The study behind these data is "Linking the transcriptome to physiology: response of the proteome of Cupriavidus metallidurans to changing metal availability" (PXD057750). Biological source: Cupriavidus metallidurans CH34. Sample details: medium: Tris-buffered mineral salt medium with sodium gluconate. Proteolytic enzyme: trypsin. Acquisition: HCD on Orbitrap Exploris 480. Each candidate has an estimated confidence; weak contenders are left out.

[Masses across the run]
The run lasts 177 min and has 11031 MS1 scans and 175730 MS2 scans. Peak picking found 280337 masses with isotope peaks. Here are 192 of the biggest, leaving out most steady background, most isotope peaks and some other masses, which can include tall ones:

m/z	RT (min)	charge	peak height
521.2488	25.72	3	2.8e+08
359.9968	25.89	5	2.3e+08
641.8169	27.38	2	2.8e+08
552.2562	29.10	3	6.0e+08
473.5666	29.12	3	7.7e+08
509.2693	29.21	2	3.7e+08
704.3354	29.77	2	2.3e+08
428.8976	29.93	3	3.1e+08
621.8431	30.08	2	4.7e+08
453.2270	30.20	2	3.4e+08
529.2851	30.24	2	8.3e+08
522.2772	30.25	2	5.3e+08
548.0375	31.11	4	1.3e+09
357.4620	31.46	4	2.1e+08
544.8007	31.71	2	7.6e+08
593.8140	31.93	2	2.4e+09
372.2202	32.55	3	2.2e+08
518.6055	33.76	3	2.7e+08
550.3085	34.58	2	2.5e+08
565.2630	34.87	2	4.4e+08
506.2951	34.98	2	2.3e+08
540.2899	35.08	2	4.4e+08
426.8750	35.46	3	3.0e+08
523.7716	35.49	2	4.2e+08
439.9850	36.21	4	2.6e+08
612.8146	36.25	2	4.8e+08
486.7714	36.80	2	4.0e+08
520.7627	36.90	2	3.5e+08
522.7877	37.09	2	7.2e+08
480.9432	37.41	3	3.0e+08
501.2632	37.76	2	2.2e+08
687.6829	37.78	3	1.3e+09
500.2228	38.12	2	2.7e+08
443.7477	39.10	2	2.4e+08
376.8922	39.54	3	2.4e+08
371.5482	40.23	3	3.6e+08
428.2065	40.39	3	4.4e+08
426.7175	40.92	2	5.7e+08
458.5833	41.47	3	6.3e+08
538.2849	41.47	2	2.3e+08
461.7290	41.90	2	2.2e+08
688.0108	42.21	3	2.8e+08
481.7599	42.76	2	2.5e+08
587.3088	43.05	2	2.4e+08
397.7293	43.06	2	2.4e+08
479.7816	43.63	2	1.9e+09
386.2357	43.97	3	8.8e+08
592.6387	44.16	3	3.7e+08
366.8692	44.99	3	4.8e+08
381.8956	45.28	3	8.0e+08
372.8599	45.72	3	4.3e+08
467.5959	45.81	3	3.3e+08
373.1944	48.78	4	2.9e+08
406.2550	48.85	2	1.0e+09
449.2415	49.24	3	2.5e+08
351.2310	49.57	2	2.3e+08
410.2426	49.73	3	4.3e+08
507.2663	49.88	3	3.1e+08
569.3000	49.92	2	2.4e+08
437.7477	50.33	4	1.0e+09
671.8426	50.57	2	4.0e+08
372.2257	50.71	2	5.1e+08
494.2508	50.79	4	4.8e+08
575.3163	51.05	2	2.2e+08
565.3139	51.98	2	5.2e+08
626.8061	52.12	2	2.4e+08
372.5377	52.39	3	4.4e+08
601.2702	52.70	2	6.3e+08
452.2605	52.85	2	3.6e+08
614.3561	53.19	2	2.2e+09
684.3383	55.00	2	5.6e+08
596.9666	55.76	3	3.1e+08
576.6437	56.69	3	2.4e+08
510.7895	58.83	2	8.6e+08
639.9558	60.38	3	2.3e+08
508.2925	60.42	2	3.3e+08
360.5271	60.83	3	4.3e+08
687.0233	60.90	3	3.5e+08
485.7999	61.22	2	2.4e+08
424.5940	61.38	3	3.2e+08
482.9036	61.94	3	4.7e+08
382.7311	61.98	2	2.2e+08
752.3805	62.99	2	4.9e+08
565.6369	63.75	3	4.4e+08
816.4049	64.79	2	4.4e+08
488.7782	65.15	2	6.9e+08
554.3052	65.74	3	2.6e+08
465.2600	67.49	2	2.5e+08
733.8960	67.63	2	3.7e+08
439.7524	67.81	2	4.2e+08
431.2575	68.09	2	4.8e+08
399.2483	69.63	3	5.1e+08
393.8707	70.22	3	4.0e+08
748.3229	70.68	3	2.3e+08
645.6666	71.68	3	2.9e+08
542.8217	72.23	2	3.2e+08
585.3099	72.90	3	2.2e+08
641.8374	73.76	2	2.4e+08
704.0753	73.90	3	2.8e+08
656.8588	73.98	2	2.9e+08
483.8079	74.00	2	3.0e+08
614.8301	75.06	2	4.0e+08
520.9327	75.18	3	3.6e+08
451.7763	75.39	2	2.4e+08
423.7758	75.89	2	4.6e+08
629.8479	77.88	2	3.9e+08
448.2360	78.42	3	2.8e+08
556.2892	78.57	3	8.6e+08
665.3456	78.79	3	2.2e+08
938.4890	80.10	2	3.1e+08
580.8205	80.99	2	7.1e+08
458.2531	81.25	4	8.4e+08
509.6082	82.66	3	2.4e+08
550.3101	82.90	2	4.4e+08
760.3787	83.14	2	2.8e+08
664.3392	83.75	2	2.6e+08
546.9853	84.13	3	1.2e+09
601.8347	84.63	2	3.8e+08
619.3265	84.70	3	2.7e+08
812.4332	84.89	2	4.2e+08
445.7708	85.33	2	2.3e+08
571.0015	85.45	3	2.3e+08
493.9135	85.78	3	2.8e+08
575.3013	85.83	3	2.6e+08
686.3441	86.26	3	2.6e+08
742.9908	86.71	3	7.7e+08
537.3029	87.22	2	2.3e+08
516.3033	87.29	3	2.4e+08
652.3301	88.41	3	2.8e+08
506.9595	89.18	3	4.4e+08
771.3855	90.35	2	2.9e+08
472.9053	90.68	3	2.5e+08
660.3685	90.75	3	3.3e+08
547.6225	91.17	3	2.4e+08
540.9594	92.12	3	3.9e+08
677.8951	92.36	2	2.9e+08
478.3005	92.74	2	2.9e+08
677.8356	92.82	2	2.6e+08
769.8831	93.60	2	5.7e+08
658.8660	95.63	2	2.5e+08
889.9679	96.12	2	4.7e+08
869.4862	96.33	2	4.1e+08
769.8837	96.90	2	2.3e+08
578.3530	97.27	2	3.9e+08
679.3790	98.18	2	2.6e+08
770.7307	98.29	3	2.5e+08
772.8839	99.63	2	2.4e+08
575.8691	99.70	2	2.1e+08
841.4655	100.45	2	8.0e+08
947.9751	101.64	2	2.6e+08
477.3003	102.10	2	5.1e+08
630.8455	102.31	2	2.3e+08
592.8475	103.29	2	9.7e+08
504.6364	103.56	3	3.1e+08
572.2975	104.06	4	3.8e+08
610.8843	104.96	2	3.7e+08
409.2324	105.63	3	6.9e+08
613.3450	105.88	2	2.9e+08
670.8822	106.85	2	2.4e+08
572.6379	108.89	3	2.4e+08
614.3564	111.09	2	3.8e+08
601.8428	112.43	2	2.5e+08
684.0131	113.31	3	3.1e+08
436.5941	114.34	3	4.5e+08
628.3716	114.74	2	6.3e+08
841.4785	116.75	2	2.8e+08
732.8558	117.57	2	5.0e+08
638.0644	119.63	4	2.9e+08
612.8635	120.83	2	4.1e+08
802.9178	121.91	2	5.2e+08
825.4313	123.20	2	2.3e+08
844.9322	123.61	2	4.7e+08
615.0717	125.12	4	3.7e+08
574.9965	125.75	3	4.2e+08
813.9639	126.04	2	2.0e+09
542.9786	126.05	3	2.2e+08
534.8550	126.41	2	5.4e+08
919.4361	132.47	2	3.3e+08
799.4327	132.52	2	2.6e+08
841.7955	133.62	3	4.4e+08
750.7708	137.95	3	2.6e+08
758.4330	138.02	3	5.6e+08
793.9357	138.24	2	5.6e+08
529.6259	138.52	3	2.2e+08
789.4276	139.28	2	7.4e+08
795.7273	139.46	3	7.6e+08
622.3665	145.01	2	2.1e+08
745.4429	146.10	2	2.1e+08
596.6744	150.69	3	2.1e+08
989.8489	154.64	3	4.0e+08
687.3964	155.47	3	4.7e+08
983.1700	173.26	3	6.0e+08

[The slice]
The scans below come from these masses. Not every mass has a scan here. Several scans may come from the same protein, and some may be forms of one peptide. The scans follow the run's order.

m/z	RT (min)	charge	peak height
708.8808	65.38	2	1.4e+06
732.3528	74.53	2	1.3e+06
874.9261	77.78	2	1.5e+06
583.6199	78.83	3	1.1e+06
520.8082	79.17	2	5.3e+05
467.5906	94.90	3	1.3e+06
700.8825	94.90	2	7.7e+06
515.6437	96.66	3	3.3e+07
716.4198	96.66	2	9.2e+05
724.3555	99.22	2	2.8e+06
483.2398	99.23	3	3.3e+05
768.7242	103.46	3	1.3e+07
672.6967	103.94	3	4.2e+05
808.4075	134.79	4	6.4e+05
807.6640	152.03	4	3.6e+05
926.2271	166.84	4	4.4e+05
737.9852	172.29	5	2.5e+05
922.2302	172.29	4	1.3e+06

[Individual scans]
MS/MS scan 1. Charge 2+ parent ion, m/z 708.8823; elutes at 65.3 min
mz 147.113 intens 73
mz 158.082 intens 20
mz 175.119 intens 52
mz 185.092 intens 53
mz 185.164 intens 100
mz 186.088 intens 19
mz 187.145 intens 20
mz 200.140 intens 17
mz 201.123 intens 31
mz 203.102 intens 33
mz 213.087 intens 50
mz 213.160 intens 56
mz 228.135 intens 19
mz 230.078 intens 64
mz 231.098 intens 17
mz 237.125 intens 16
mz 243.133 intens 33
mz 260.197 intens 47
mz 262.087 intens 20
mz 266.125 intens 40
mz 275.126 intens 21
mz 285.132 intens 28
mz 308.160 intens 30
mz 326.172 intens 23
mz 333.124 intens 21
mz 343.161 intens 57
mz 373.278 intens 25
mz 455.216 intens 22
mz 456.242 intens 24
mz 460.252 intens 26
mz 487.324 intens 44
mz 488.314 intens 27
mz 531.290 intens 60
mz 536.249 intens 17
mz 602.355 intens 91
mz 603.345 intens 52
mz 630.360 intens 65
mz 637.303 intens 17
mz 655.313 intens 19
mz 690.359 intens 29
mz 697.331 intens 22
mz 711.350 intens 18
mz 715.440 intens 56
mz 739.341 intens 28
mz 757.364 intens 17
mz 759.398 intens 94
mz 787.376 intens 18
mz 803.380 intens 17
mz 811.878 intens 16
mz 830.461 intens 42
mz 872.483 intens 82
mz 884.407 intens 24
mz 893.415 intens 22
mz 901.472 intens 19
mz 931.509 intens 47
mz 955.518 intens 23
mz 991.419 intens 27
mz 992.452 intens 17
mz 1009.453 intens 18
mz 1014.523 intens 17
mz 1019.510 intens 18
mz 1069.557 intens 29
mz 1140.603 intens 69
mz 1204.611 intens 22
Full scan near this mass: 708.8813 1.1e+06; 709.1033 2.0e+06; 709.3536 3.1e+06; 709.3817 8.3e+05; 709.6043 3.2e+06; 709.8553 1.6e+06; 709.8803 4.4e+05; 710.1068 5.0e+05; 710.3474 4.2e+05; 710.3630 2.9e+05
Putative IDs: {"IVANM(+15.99)LEVAGVER": "almost certain, 99%"}
Source protein: Ribose-phosphate pyrophosphokinase (prs, Q1LRQ1)
Annotated peaks:
m/z 175.12: y1
m/z 460.25: y4
m/z 531.29: y5
m/z 630.36: y6
m/z 759.40: y7
m/z 872.48: y8
m/z 1019.51: y9
m/z 1204.61: y11
m/z 213.16: b2
m/z 1014.52: b10
m/z 955.52: y9-CH4SO
m/z 1069.56: y10-CH4SO
m/z 1140.60: y11-CH4SO
m/z 185.16: a2
m/z 228.14: int VAG
m/z 333.12: int ANM(+15.99)

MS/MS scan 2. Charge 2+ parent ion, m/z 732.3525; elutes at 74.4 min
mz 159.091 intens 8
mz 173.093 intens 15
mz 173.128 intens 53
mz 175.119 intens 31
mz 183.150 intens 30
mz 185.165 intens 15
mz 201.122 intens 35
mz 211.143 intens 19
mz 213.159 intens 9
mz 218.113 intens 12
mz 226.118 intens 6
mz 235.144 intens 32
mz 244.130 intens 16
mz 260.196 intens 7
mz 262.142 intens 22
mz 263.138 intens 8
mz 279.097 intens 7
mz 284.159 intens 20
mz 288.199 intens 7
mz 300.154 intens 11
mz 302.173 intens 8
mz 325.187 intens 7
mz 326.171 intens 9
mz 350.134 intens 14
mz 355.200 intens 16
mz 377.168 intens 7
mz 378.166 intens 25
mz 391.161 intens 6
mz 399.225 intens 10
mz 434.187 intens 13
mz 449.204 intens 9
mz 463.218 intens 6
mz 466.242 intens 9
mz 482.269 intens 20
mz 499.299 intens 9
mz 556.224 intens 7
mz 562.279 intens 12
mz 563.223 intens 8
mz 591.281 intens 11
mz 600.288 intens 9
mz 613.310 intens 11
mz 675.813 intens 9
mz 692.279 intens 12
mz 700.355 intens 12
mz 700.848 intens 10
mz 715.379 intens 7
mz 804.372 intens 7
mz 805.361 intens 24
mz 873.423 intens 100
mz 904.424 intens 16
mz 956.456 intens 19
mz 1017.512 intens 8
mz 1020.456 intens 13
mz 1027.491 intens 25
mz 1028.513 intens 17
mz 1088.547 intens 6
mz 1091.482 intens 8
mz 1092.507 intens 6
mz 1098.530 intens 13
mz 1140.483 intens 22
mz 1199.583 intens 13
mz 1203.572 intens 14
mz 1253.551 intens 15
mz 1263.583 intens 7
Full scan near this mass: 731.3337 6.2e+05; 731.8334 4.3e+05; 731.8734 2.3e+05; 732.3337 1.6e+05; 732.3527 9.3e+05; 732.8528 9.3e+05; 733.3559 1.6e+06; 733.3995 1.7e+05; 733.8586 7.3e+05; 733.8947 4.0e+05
Putative IDs: {"SITAAM(+15.99)PYFGYAR": "almost certain, 99%"}
Source protein: Ribose-phosphate pyrophosphokinase (prs, Q1LRQ1)
Annotated peaks:
m/z 175.12: y1
m/z 466.24: y4
m/z 613.31: y5
m/z 873.42: y7
m/z 1020.46: y8
m/z 1091.48: y9
m/z 1263.58: y11
m/z 201.12: b2
m/z 302.17: b3
m/z 591.28: b6
m/z 1098.53: y10-CH4SO
m/z 1199.58: y11-CH4SO
m/z 284.16: b3-H2O
m/z 355.20: b4-H2O
m/z 173.13: a2
m/z 700.36: prec-CH4SO 2+
m/z 226.12: int TAA-H2O
m/z 244.13: int TAA
m/z 391.16: int TAAM(+15.99)

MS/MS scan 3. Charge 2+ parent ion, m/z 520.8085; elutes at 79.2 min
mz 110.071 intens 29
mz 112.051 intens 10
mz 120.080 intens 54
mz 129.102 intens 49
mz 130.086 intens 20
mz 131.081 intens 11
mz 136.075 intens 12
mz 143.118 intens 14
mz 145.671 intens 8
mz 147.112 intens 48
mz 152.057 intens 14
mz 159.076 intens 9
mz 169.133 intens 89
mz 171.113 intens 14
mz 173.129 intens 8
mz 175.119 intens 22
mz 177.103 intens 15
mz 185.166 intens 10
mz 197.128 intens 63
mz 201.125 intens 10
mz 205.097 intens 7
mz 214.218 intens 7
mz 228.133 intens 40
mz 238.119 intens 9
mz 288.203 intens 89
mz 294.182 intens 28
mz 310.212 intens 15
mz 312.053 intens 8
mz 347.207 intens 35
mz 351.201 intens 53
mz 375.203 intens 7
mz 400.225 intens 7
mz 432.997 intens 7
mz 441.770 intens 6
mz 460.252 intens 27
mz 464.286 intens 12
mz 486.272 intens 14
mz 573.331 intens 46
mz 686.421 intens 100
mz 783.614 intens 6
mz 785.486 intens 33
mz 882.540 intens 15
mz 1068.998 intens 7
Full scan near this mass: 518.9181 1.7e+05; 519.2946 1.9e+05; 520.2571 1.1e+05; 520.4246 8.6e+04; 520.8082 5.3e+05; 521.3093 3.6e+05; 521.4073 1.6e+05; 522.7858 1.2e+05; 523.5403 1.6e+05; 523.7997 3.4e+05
Putative IDs: {"ASPVLLGDLR": "almost certain, 99%"}
Source protein: Ribose-phosphate pyrophosphokinase (prs, Q1LRQ1)
Annotated peaks:
m/z 175.12: y1
m/z 288.20: y2
m/z 460.25: y4
m/z 573.33: y5
m/z 686.42: y6
m/z 785.49: y7
m/z 882.54: y8
m/z 441.77: y8 2+
m/z 159.08: b2
m/z 238.12: b3-H2O
m/z 131.08: a2
m/z 228.13: a3
m/z 310.21: int PVL

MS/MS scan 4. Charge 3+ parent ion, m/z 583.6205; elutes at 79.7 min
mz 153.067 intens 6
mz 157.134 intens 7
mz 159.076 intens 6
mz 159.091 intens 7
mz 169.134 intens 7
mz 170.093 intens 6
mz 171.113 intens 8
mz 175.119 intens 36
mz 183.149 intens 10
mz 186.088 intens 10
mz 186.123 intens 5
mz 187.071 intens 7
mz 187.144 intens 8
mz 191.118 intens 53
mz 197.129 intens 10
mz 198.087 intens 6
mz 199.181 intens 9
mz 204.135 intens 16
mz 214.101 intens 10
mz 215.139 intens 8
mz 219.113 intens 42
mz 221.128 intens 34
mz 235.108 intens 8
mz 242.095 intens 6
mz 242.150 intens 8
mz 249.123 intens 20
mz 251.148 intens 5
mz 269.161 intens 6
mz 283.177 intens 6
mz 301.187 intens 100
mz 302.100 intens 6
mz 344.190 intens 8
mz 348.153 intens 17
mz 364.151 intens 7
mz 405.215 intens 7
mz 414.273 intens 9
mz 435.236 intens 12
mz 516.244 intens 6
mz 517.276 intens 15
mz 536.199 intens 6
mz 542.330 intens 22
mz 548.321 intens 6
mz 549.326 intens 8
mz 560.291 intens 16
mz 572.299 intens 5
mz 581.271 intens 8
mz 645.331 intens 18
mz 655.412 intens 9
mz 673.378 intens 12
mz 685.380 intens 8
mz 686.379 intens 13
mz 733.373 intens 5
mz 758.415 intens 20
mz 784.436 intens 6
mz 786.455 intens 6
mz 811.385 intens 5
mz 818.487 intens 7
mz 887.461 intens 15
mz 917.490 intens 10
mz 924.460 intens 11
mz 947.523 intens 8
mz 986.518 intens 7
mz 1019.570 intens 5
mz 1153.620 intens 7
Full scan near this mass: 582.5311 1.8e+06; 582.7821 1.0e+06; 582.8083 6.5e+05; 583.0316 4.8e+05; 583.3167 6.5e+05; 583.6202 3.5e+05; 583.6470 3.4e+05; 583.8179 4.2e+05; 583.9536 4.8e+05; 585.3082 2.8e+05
Putative IDs: {"FSDGEVQVEIQENVR": "almost certain, 99%"}
Source protein: Ribose-phosphate pyrophosphokinase (prs, Q1LRQ1)
Annotated peaks:
m/z 175.12: y1
m/z 517.28: y4
m/z 645.33: y5
m/z 758.42: y6
m/z 887.46: y7
m/z 986.52: y8
m/z 235.11: b2
m/z 536.20: b5
Apparently also in the isolation window: FAEYLGALPGK/2 at m/z 583.32, with y2 204.14, b2 219.11, y3 301.19, b3 348.15, y4 414.27, y6 542.33, y7 655.41, y9 947.52

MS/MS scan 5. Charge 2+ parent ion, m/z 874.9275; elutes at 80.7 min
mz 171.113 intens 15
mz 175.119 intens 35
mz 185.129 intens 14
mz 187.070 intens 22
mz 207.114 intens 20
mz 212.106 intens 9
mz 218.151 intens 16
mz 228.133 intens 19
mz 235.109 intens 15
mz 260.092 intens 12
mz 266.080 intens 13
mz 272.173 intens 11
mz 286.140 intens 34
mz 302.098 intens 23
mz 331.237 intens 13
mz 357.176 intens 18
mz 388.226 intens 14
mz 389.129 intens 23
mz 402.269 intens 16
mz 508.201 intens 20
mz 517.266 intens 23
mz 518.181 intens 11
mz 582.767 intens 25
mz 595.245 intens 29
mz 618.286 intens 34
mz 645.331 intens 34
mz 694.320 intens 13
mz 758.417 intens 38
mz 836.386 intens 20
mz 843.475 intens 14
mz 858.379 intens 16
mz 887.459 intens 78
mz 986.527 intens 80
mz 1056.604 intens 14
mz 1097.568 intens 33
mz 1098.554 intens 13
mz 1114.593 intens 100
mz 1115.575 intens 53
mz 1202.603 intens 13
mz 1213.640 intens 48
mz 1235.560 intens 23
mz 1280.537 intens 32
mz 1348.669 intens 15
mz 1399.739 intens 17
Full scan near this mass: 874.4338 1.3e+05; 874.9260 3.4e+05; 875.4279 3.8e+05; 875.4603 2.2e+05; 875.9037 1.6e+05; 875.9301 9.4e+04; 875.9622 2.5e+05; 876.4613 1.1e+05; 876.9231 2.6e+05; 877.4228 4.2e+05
Same neutral mass as scan 4, in a different charge state. Shared peaks include that scan's b2, y1, y4, y5, y6, y7 and y8.
Putative IDs: {"FSDGEVQVEIQENVR": "almost certain, 99%"}
Source protein: Ribose-phosphate pyrophosphokinase (prs, Q1LRQ1)
Annotated peaks:
m/z 175.12: y1
m/z 388.23: y3
m/z 517.27: y4
m/z 645.33: y5
m/z 758.42: y6
m/z 887.46: y7
m/z 986.53: y8
m/z 1114.59: y9
m/z 1213.64: y10
m/z 1399.74: y12
m/z 235.11: b2
m/z 1097.57: y9-NH3
m/z 518.18: b5-H2O
m/z 207.11: a2
m/z 187.07: int GE
m/z 228.13: int VQ
m/z 286.14: int GEV
m/z 302.10: int DGE
m/z 357.18: int EVQ
m/z 389.13: int SDGE

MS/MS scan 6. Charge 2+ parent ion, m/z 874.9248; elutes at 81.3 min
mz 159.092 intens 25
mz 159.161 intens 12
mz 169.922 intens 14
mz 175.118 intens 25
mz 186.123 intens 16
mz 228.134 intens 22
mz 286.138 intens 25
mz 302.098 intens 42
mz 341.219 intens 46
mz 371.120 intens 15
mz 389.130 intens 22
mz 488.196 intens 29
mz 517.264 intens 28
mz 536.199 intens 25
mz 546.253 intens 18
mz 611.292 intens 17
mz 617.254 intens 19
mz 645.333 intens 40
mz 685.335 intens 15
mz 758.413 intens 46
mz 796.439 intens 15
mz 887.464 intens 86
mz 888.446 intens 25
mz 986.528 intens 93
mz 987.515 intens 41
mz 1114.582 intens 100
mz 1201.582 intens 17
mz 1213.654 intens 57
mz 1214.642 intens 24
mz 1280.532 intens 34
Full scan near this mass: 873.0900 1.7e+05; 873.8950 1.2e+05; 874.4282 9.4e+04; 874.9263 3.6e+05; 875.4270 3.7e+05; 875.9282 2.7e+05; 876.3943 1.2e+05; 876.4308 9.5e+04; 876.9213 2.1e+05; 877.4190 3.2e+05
The same neutral mass as scan 4, at another charge, but 2 min later. Recurring here: that scan's b5, y1, y4, y5, y6, y7 and y8.
Putative IDs: {"FSDGEVQVEIQENVR": "almost certain, 99%"}
Source protein: Ribose-phosphate pyrophosphokinase (prs, Q1LRQ1)
Annotated peaks:
m/z 175.12: y1
m/z 517.26: y4
m/z 645.33: y5
m/z 758.41: y6
m/z 887.46: y7
m/z 986.53: y8
m/z 1114.58: y9
m/z 1213.65: y10
m/z 536.20: b5
m/z 617.25: b6-H2O
m/z 228.13: int VQ
m/z 286.14: int GEV
m/z 302.10: int DGE
m/z 389.13: int SDGE

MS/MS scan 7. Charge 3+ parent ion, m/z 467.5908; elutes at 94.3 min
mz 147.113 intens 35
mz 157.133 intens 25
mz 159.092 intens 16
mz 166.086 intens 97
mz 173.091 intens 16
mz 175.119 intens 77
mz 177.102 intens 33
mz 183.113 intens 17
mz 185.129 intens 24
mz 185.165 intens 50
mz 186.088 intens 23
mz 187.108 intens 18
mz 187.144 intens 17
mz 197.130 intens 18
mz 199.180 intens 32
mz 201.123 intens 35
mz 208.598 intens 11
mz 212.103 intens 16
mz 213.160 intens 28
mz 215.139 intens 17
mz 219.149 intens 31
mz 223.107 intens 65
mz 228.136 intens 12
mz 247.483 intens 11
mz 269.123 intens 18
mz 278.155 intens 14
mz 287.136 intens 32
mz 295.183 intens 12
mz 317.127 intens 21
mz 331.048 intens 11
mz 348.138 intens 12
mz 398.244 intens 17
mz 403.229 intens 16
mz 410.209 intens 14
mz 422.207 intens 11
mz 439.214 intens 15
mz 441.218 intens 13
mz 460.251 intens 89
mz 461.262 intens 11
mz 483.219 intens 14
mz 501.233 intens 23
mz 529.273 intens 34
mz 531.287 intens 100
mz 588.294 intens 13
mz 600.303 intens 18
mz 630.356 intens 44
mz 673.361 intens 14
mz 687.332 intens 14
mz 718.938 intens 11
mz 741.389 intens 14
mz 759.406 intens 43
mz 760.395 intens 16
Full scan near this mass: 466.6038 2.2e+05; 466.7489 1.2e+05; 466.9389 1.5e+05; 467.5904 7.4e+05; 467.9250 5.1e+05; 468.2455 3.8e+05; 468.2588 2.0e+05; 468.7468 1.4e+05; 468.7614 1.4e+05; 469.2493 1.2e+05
Against scan 1, the neutral mass is about 16.00 Da lighter. Recurring here: scan 1's b2, y1, y4, y5, y6 and y7.
Putative IDs: {"IVANMLEVAGVER": "almost certain, 99%"}
Source protein: Ribose-phosphate pyrophosphokinase (prs, Q1LRQ1)
Annotated peaks:
m/z 175.12: y1
m/z 403.23: y3
m/z 460.25: y4
m/z 531.29: y5
m/z 630.36: y6
m/z 759.41: y7
m/z 213.16: b2
m/z 398.24: b4
m/z 529.27: b5
m/z 287.14: y2-NH3
m/z 741.39: y7-H2O
m/z 185.17: a2
m/z 317.13: int ANM

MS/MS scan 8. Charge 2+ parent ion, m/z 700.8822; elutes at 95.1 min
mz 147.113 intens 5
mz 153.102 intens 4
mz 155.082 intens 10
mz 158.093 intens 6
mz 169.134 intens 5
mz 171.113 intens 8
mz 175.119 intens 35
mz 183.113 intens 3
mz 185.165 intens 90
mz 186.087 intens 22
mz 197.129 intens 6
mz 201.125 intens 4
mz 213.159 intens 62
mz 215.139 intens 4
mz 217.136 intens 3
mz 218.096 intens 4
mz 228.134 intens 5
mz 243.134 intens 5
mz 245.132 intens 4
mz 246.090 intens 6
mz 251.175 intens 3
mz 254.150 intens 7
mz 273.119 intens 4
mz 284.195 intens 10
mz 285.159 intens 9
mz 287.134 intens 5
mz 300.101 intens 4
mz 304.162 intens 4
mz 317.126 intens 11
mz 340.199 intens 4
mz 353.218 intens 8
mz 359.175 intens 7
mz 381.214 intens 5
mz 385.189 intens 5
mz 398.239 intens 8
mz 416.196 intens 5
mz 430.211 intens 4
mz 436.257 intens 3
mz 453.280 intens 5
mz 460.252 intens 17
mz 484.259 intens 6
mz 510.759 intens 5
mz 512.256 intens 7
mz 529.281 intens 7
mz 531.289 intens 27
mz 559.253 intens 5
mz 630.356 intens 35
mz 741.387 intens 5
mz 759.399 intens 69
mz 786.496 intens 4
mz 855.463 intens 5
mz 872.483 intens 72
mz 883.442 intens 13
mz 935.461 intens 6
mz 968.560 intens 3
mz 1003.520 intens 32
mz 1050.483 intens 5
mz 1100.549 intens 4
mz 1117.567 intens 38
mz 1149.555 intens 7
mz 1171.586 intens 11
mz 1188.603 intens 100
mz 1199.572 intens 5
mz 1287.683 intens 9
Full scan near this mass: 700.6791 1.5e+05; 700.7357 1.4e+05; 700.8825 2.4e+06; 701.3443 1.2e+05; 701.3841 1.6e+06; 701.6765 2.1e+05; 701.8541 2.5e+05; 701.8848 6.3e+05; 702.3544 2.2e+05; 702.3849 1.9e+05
The same neutral mass as scan 7, at another charge. The peaks in common include that scan's b2, b4, b5, y1, y4, y5, y6 and y7.
Putative IDs: {"IVANMLEVAGVER": "almost certain, 99%"}
Source protein: Ribose-phosphate pyrophosphokinase (prs, Q1LRQ1)
Annotated peaks:
m/z 175.12: y1
m/z 304.16: y2
m/z 460.25: y4
m/z 531.29: y5
m/z 630.36: y6
m/z 759.40: y7
m/z 872.48: y8
m/z 1003.52: y9
m/z 1117.57: y10
m/z 1188.60: y11
m/z 1287.68: y12
m/z 213.16: b2
m/z 284.20: b3
m/z 398.24: b4
m/z 529.28: b5
m/z 158.09: y1-NH3
m/z 287.13: y2-NH3
m/z 741.39: y7-H2O
m/z 855.46: y8-NH3
m/z 1100.55: y10-NH3
m/z 1171.59: y11-NH3
m/z 381.21: b4-NH3
m/z 512.26: b5-NH3
m/z 185.17: a2
m/z 171.11: int VA
m/z 186.09: int AN
m/z 215.14: int LE-CO
m/z 217.14: int ML-CO
m/z 218.10: int NM-CO
m/z 228.13: int VAG
m/z 243.13: int LE
m/z 245.13: int ML
m/z 246.09: int NM
m/z 317.13: int ANM
m/z 359.18: int NML
m/z 416.20: int VANM
m/z 430.21: int ANML

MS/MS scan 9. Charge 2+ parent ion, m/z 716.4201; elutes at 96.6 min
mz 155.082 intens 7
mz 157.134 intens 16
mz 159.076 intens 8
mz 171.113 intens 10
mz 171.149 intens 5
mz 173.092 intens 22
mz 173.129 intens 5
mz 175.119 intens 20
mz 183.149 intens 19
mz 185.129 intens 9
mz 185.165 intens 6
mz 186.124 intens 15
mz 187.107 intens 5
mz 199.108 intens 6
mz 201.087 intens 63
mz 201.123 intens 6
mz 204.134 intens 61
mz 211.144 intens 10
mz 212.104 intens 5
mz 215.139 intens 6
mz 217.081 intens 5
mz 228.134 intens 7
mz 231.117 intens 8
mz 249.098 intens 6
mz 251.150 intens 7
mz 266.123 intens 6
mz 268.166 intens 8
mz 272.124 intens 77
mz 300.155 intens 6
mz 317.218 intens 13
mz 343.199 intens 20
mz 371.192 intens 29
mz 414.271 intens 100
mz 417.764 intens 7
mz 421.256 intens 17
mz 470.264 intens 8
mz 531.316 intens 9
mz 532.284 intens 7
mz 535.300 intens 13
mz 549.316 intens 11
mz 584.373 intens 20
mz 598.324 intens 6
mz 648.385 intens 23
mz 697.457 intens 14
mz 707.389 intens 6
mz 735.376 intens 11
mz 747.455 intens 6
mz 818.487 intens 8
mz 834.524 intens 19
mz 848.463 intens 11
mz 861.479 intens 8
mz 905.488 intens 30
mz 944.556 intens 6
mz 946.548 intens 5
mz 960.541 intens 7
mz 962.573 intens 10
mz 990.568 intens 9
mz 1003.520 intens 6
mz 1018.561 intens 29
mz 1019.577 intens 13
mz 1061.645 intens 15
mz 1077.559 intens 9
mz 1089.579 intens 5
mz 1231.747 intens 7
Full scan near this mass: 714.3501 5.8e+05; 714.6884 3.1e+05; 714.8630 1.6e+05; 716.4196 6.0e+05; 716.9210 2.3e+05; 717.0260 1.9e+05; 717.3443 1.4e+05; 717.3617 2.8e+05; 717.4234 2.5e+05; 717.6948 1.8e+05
Putative IDs: {"AEAVVQHLGIPLGK": "almost certain, 99%"}
Source protein: Ribose-phosphate pyrophosphokinase (prs, Q1LRQ1)
Annotated peaks:
m/z 204.13: y2
m/z 317.22: y3
m/z 414.27: y4
m/z 584.37: y6
m/z 697.46: y7
m/z 834.52: y8
m/z 417.76: y8 2+
m/z 962.57: y9
m/z 1061.65: y10
m/z 1231.75: y12
m/z 201.09: b2
m/z 272.12: b3
m/z 371.19: b4
m/z 470.26: b5
m/z 598.32: b6
m/z 735.38: b7
m/z 848.46: b8
m/z 905.49: b9
m/z 1018.56: b10
m/z 186.12: y2-H2O
m/z 187.11: y2-NH3
m/z 549.32: b11-H2O 2+
m/z 173.09: a2
m/z 343.20: a4
m/z 990.57: a10
m/z 171.11: int AV
m/z 183.15: int IP-CO
m/z 211.14: int IP
m/z 228.13: int VQ
m/z 251.15: int HL
m/z 266.12: int QH
m/z 268.17: int GIP
m/z 300.16: int EAV
m/z 421.26: int HLGI

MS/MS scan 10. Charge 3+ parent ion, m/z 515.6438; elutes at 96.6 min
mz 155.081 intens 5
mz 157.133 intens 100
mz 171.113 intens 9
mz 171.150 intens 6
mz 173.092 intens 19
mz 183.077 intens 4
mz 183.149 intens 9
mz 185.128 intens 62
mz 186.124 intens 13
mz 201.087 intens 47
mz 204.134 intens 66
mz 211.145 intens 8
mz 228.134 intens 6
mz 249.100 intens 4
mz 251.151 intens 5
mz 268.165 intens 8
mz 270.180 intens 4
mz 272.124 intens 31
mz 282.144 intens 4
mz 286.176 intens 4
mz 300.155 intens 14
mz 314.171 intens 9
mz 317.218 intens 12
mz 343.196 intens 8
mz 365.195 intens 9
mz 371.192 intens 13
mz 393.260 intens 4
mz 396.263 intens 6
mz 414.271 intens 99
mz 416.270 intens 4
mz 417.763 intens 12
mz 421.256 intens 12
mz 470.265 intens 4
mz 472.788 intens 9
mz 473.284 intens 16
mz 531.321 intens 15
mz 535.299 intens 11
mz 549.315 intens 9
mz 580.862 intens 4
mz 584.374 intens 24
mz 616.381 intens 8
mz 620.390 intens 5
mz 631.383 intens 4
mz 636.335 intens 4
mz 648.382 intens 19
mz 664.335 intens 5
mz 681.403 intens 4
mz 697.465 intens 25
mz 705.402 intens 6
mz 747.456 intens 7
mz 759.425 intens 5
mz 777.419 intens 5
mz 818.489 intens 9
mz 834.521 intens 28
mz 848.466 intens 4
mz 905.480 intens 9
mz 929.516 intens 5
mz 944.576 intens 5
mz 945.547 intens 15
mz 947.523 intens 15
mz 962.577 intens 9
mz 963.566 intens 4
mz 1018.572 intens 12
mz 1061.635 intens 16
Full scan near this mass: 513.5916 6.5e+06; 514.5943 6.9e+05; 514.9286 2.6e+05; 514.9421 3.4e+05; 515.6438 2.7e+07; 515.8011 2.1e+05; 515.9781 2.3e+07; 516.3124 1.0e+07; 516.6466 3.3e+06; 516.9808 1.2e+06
Compared with scan 9, the neutral mass is about 113.08 Da heavier. The two peak together, so the shorter may have broken off the longer in the ion source. Shared peaks include that scan's y3, y4, y6, y7, y8, y8 2+, y9 and y10. Moved by the same mass: scan 9's b2 to 314.17 (b3 here), b7 to 848.47 (b8 here), b9 to 1018.57 (b10 here).
Putative IDs: {"LAEAVVQHLGIPLGK": "almost certain, 99%"}
Source protein: Ribose-phosphate pyrophosphokinase (prs, Q1LRQ1)
Annotated peaks:
m/z 204.13: y2
m/z 317.22: y3
m/z 414.27: y4
m/z 584.37: y6
m/z 697.47: y7
m/z 834.52: y8
m/z 417.76: y8 2+
m/z 962.58: y9
m/z 1061.64: y10
m/z 531.32: y10 2+
m/z 580.86: y11 2+
m/z 616.38: y12 2+
m/z 185.13: b2
m/z 314.17: b3
m/z 848.47: b8
m/z 1018.57: b10
m/z 186.12: y2-H2O
m/z 396.26: y4-H2O
m/z 945.55: y9-NH3
m/z 473.28: y9-NH3 2+
m/z 157.13: a2
m/z 286.18: a3
m/z 171.11: int AV
m/z 173.09: int AE-CO
m/z 183.08: int AE-H2O
m/z 183.15: int IP-CO
m/z 201.09: int AE
m/z 211.15: int IP
m/z 228.13: int VQ
m/z 251.15: int HL
m/z 268.17: int GIP
m/z 270.18: int AVV
m/z 272.12: int AEA
m/z 282.14: int EAV-H2O
m/z 300.16: int EAV
m/z 365.20: int VQH
m/z 371.19: int AEAV
m/z 421.26: int HLGI

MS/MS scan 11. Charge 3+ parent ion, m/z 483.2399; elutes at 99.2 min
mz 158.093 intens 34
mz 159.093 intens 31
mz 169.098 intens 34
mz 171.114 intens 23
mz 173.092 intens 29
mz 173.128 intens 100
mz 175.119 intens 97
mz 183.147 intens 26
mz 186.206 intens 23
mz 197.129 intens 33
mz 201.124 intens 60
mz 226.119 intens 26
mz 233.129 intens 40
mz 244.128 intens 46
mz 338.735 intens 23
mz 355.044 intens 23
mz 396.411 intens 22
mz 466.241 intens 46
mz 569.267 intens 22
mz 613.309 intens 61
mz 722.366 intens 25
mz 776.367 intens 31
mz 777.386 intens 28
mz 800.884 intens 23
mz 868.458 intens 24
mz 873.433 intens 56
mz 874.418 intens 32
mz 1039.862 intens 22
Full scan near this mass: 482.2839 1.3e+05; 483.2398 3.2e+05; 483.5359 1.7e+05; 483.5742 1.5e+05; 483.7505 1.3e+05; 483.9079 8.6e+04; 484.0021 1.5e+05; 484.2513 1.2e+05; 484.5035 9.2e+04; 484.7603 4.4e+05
Compared with scan 2, the neutral mass is about 15.99 Da lighter. The peaks in common include scan 2's b2, y1, y4, y5 and y7.
Putative IDs: {"SITAAMPYFGYAR": "almost certain, 99%"}
Source protein: Ribose-phosphate pyrophosphokinase (prs, Q1LRQ1)
Annotated peaks:
m/z 175.12: y1
m/z 466.24: y4
m/z 613.31: y5
m/z 776.37: y6
m/z 873.43: y7
m/z 201.12: b2
m/z 158.09: y1-NH3
m/z 173.13: a2
m/z 173.09: int TA
m/z 226.12: int TAA-H2O
m/z 244.13: int TAA

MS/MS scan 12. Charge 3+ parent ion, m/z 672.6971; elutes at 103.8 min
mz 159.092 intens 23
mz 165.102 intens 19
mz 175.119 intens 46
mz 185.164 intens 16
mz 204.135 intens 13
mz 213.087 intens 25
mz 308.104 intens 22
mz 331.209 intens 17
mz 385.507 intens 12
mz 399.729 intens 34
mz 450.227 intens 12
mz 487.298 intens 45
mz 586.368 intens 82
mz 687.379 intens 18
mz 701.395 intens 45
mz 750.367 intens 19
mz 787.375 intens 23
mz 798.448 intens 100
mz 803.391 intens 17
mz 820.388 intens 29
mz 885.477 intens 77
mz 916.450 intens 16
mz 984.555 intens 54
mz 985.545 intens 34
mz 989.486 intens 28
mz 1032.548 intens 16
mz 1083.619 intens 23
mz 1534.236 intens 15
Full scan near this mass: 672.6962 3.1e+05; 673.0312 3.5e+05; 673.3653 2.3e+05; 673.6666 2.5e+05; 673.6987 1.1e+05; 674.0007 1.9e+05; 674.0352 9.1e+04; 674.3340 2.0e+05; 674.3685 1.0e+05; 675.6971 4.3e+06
Putative IDs: {"EKN(+0.98)YGNLLVVSPDVGGVVR": "about even, 45%", "EKNYGN(+0.98)LLVVSPDVGGVVR": "about even, 45%"}
Source protein: Ribose-phosphate pyrophosphokinase (prs, Q1LRQ1)
Annotated peaks for the leading candidate:
m/z 175.12: y1
m/z 487.30: y5
m/z 586.37: y6
m/z 701.40: y7
m/z 798.45: y8
m/z 399.73: y8 2+
m/z 885.48: y9
m/z 984.56: y10
m/z 1083.62: y11
m/z 820.39: b7
m/z 1032.55: b9
m/z 916.45: b8-NH3
m/z 213.09: int PD

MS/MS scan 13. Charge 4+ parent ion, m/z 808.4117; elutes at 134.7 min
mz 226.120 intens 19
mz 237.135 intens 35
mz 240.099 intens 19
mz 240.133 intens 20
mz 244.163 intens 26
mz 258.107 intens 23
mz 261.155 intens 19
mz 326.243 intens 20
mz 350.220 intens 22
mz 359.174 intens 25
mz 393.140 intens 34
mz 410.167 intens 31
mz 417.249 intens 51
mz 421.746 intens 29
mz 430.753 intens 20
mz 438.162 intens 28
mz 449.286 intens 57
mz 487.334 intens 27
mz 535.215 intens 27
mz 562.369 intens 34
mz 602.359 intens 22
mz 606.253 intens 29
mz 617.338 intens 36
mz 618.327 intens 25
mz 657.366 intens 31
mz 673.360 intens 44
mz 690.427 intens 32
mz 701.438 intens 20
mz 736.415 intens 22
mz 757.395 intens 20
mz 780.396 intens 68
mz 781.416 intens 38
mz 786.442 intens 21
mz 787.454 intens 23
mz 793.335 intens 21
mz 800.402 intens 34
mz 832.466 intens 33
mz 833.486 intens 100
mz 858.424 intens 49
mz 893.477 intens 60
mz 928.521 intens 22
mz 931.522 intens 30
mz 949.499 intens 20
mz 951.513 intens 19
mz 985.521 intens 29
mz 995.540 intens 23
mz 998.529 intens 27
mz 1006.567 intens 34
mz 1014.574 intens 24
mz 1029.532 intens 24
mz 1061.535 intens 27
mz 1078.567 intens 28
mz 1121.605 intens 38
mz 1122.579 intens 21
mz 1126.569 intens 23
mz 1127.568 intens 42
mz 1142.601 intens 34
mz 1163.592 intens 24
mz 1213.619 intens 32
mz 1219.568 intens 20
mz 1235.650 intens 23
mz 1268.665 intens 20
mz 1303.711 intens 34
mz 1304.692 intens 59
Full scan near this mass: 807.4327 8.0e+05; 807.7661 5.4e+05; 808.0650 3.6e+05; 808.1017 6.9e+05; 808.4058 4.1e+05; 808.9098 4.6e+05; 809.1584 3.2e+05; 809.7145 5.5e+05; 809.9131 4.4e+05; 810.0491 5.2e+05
Putative IDs: {"HVIVLQSTC(+57.02)APTNDNLM(+15.99)ELM(+15.99)VMVDALKR": "highly likely, 90%"}
Source protein: Ribose-phosphate pyrophosphokinase (prs, Q1LRQ1)
Annotated peaks:
m/z 487.33: y4
m/z 602.36: y5
m/z 701.44: y6
m/z 832.47: y7
m/z 931.52: y8
m/z 1078.57: y9
m/z 1061.54: y18 2+
m/z 237.14: b2
m/z 350.22: b3
m/z 449.29: b4
m/z 562.37: b5
m/z 690.43: b6
m/z 1014.57: y9-CH4SO
m/z 430.75: b8-H2O 2+

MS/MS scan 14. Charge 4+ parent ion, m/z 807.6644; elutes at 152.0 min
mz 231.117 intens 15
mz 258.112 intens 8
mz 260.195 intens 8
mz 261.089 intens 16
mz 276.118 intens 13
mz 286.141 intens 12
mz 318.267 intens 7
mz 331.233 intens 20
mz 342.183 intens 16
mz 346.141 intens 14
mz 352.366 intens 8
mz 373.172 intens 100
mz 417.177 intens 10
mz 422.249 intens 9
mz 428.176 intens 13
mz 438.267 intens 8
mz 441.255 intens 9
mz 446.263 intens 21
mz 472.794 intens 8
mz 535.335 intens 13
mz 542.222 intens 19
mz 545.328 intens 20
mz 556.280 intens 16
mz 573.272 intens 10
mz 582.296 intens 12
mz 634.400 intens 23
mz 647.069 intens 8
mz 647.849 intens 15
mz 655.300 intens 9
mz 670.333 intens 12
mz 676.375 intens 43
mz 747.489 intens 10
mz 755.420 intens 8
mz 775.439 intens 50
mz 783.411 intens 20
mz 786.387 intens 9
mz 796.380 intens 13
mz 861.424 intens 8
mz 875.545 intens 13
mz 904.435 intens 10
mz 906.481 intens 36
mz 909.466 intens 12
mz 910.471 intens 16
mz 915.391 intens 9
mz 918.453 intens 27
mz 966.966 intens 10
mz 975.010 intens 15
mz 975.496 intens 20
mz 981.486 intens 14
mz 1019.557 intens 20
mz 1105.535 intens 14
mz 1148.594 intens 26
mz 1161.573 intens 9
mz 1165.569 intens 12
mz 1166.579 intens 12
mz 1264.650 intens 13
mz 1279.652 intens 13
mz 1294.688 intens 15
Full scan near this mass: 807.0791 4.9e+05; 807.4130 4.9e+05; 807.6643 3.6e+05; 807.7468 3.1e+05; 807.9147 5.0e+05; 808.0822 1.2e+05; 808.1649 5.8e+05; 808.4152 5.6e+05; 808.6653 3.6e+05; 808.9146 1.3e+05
Putative IDs: {"GKHVIVLQSTC(+57.02)APTNDNLMELMVMVDALK": "almost certain, 99%"}
Source protein: Ribose-phosphate pyrophosphokinase (prs, Q1LRQ1)
Annotated peaks:
m/z 260.20: y2
m/z 331.23: y3
m/z 446.26: y4
m/z 545.33: y5
m/z 676.38: y6
m/z 775.44: y7
m/z 906.48: y8
m/z 1019.56: y9
m/z 1148.59: y10
m/z 1279.65: y11
m/z 422.25: b4
m/z 535.34: b5
m/z 634.40: b6
m/z 747.49: b7
m/z 875.55: b8
m/z 1294.69: b12
m/z 647.85: b12 2+
m/z 861.42: b16 2+
m/z 918.45: b17 2+
m/z 975.01: b18 2+
m/z 1161.57: b21 2+
m/z 472.79: b9-H2O 2+
m/z 909.47: b17-H2O 2+
m/z 231.12: int MV
m/z 261.09: int ME
m/z 286.14: int VDA
m/z 346.14: int MVD
m/z 417.18: int MVDA
m/z 428.18: int PTND
m/z 542.22: int PTNDN
m/z 655.30: int PTNDNL

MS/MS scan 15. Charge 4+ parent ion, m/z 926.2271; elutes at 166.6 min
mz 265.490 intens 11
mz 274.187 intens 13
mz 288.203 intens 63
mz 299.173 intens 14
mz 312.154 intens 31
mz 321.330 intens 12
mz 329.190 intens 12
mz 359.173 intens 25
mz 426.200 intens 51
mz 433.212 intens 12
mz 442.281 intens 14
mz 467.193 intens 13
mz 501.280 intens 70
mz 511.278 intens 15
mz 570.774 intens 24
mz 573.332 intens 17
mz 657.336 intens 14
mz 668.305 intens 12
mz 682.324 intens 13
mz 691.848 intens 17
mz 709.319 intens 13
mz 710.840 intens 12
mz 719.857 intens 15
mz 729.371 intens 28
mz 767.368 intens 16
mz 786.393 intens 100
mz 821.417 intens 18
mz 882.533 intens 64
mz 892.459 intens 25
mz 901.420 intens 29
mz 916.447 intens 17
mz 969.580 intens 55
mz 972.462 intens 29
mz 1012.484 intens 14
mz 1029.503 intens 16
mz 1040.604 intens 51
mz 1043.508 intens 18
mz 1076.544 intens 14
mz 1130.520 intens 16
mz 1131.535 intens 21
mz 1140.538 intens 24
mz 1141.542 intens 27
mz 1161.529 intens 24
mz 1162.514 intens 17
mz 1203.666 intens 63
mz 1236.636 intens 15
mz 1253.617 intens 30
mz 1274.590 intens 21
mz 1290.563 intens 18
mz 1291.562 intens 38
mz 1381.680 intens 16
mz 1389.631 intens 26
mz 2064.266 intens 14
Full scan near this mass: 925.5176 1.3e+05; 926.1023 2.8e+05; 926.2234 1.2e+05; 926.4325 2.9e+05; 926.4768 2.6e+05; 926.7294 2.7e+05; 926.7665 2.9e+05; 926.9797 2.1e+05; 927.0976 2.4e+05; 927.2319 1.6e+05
Against scan 3, this peptide measures about 2661.28 Da heavier. The peaks in common include that scan's y2, y5 and y8.
Putative IDs: {"VLTM(+15.99)DLHADQIQGFFDIPVDNIYASPVLLGDLR": "highly likely, 90%"}
Source protein: Ribose-phosphate pyrophosphokinase (prs, Q1LRQ1)
Annotated peaks:
m/z 288.20: y2
m/z 573.33: y5
m/z 882.53: y8
m/z 969.58: y9
m/z 1040.60: y10
m/z 1203.67: y11
m/z 1012.48: b9
m/z 1140.54: b10
m/z 570.77: b10 2+
m/z 1253.62: b11
m/z 1381.68: b12
m/z 719.86: b13 2+
m/z 1029.50: b18 2+
m/z 1076.54: b10-CH4SO
m/z 682.32: b12-H2O 2+
m/z 710.84: b13-H2O 2+
m/z 972.46: b17-NH3 2+
m/z 299.17: int IQG
m/z 312.15: int PVD
m/z 426.20: int PVDN
m/z 467.19: int GFFD
m/z 1141.54: b10 isotope
Apparently also in the isolation window: NMITGAAQMDGAILVC(+57.02)SAADGPMPQTR/3 at m/z 926.10, with b3 359.17, y4 501.28, y6 729.37, y7 786.39, y8 901.42, y11 1130.52, b13 1274.59, y12 1290.56, y13 1389.63

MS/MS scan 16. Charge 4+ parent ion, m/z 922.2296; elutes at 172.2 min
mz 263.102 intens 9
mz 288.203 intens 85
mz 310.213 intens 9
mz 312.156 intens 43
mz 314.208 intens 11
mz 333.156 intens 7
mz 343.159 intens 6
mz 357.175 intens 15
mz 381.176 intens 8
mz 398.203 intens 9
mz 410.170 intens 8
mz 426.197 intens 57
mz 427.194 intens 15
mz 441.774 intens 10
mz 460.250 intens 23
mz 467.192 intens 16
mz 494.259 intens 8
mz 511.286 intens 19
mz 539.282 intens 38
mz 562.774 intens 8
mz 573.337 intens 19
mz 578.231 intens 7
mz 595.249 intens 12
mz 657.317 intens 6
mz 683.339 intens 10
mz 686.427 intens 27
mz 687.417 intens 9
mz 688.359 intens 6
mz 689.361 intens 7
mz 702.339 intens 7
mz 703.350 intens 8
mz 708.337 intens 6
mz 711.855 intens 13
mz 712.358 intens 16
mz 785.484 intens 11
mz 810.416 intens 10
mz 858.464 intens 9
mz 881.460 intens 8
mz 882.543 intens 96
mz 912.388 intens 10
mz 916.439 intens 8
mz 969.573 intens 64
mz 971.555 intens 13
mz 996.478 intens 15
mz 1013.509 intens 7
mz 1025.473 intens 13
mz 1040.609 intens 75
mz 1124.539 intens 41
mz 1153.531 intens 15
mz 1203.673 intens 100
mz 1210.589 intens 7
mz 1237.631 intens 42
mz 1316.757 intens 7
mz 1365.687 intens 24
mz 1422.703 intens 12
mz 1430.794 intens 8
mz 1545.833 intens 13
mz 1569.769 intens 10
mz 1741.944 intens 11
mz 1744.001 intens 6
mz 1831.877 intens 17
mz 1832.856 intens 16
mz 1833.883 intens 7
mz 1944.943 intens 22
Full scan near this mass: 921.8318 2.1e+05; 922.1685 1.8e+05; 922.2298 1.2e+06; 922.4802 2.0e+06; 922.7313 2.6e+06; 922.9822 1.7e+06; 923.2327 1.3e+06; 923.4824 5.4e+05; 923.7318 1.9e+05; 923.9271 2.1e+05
Compared with scan 15, this peptide measures about 15.99 Da lighter. Shared peaks include scan 15's y2, y5, y8, y9, y10 and y11. Moved by the same mass, divided by the ion's charge: that scan's b9 to 996.48, b10 to 1124.54, b10 2+ to 562.77, b11 to 1237.63, b12 to 1365.69.
Putative IDs: {"VLTMDLHADQIQGFFDIPVDNIYASPVLLGDLR": "almost certain, 99%"}
Source protein: Ribose-phosphate pyrophosphokinase (prs, Q1LRQ1)
Annotated peaks:
m/z 288.20: y2
m/z 460.25: y4
m/z 573.34: y5
m/z 686.43: y6
m/z 785.48: y7
m/z 882.54: y8
m/z 441.77: y8 2+
m/z 969.57: y9
m/z 1040.61: y10
m/z 1203.67: y11
m/z 1316.76: y12
m/z 1430.79: y13
m/z 1545.83: y14
m/z 1741.94: y16
m/z 314.21: b3
m/z 810.42: b7
m/z 881.46: b8
m/z 996.48: b9
m/z 1124.54: b10
m/z 562.77: b10 2+
m/z 1237.63: b11
m/z 1365.69: b12
m/z 683.34: b12 2+
m/z 1422.70: b13
m/z 711.86: b13 2+
m/z 1569.77: b14
m/z 1831.88: b16
m/z 916.44: b16 2+
m/z 1944.94: b17
m/z 703.35: b13-NH3 2+
m/z 263.10: int FD
m/z 310.21: int IPV
m/z 312.16: int PVD
m/z 333.16: int QGF
m/z 343.16: int DNI
m/z 357.18: int DQI
m/z 410.17: int FFD
m/z 426.20: int PVDN
m/z 467.19: int GFFD
m/z 539.28: int PVDNI
m/z 712.36: b13 2+ isotope

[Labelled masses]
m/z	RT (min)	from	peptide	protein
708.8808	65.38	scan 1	IVANM(+15.99)LEVAGVER	prs
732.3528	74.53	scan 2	SITAAM(+15.99)PYFGYAR	prs
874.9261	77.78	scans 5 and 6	FSDGEVQVEIQENVR	prs
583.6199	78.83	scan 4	FSDGEVQVEIQENVR	prs
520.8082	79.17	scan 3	ASPVLLGDLR	prs
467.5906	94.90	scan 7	IVANMLEVAGVER	prs
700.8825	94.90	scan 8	IVANMLEVAGVER	prs
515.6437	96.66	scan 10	LAEAVVQHLGIPLGK	prs
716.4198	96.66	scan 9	AEAVVQHLGIPLGK	prs
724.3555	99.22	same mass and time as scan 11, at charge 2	SITAAMPYFGYAR	prs
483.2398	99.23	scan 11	SITAAMPYFGYAR	prs
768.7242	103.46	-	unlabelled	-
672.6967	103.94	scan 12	EKN(+0.98)YGNLLVVSPDVGGVVR (uncertain)	prs
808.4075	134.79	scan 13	HVIVLQSTC(+57.02)APTNDNLM(+15.99)ELM(+15.99)VMVDALKR	prs
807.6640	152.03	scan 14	GKHVIVLQSTC(+57.02)APTNDNLMELMVMVDALK	prs
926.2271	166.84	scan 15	VLTM(+15.99)DLHADQIQGFFDIPVDNIYASPVLLGDLR	prs
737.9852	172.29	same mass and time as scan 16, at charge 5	VLTMDLHADQIQGFFDIPVDNIYASPVLLGDLR	prs
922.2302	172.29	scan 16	VLTMDLHADQIQGFFDIPVDNIYASPVLLGDLR	prs

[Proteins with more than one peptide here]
- Scans 1, 2, 3, 4, 5, 6, 7, 8, 9, 10, 11, 12, 13, 14, 15 and 16: 10 peptides of Ribose-phosphate pyrophosphokinase (prs, Q1LRQ1). These scans cover residues 17-31, 37-81, 86-98 and 114-178 of its 317 residues.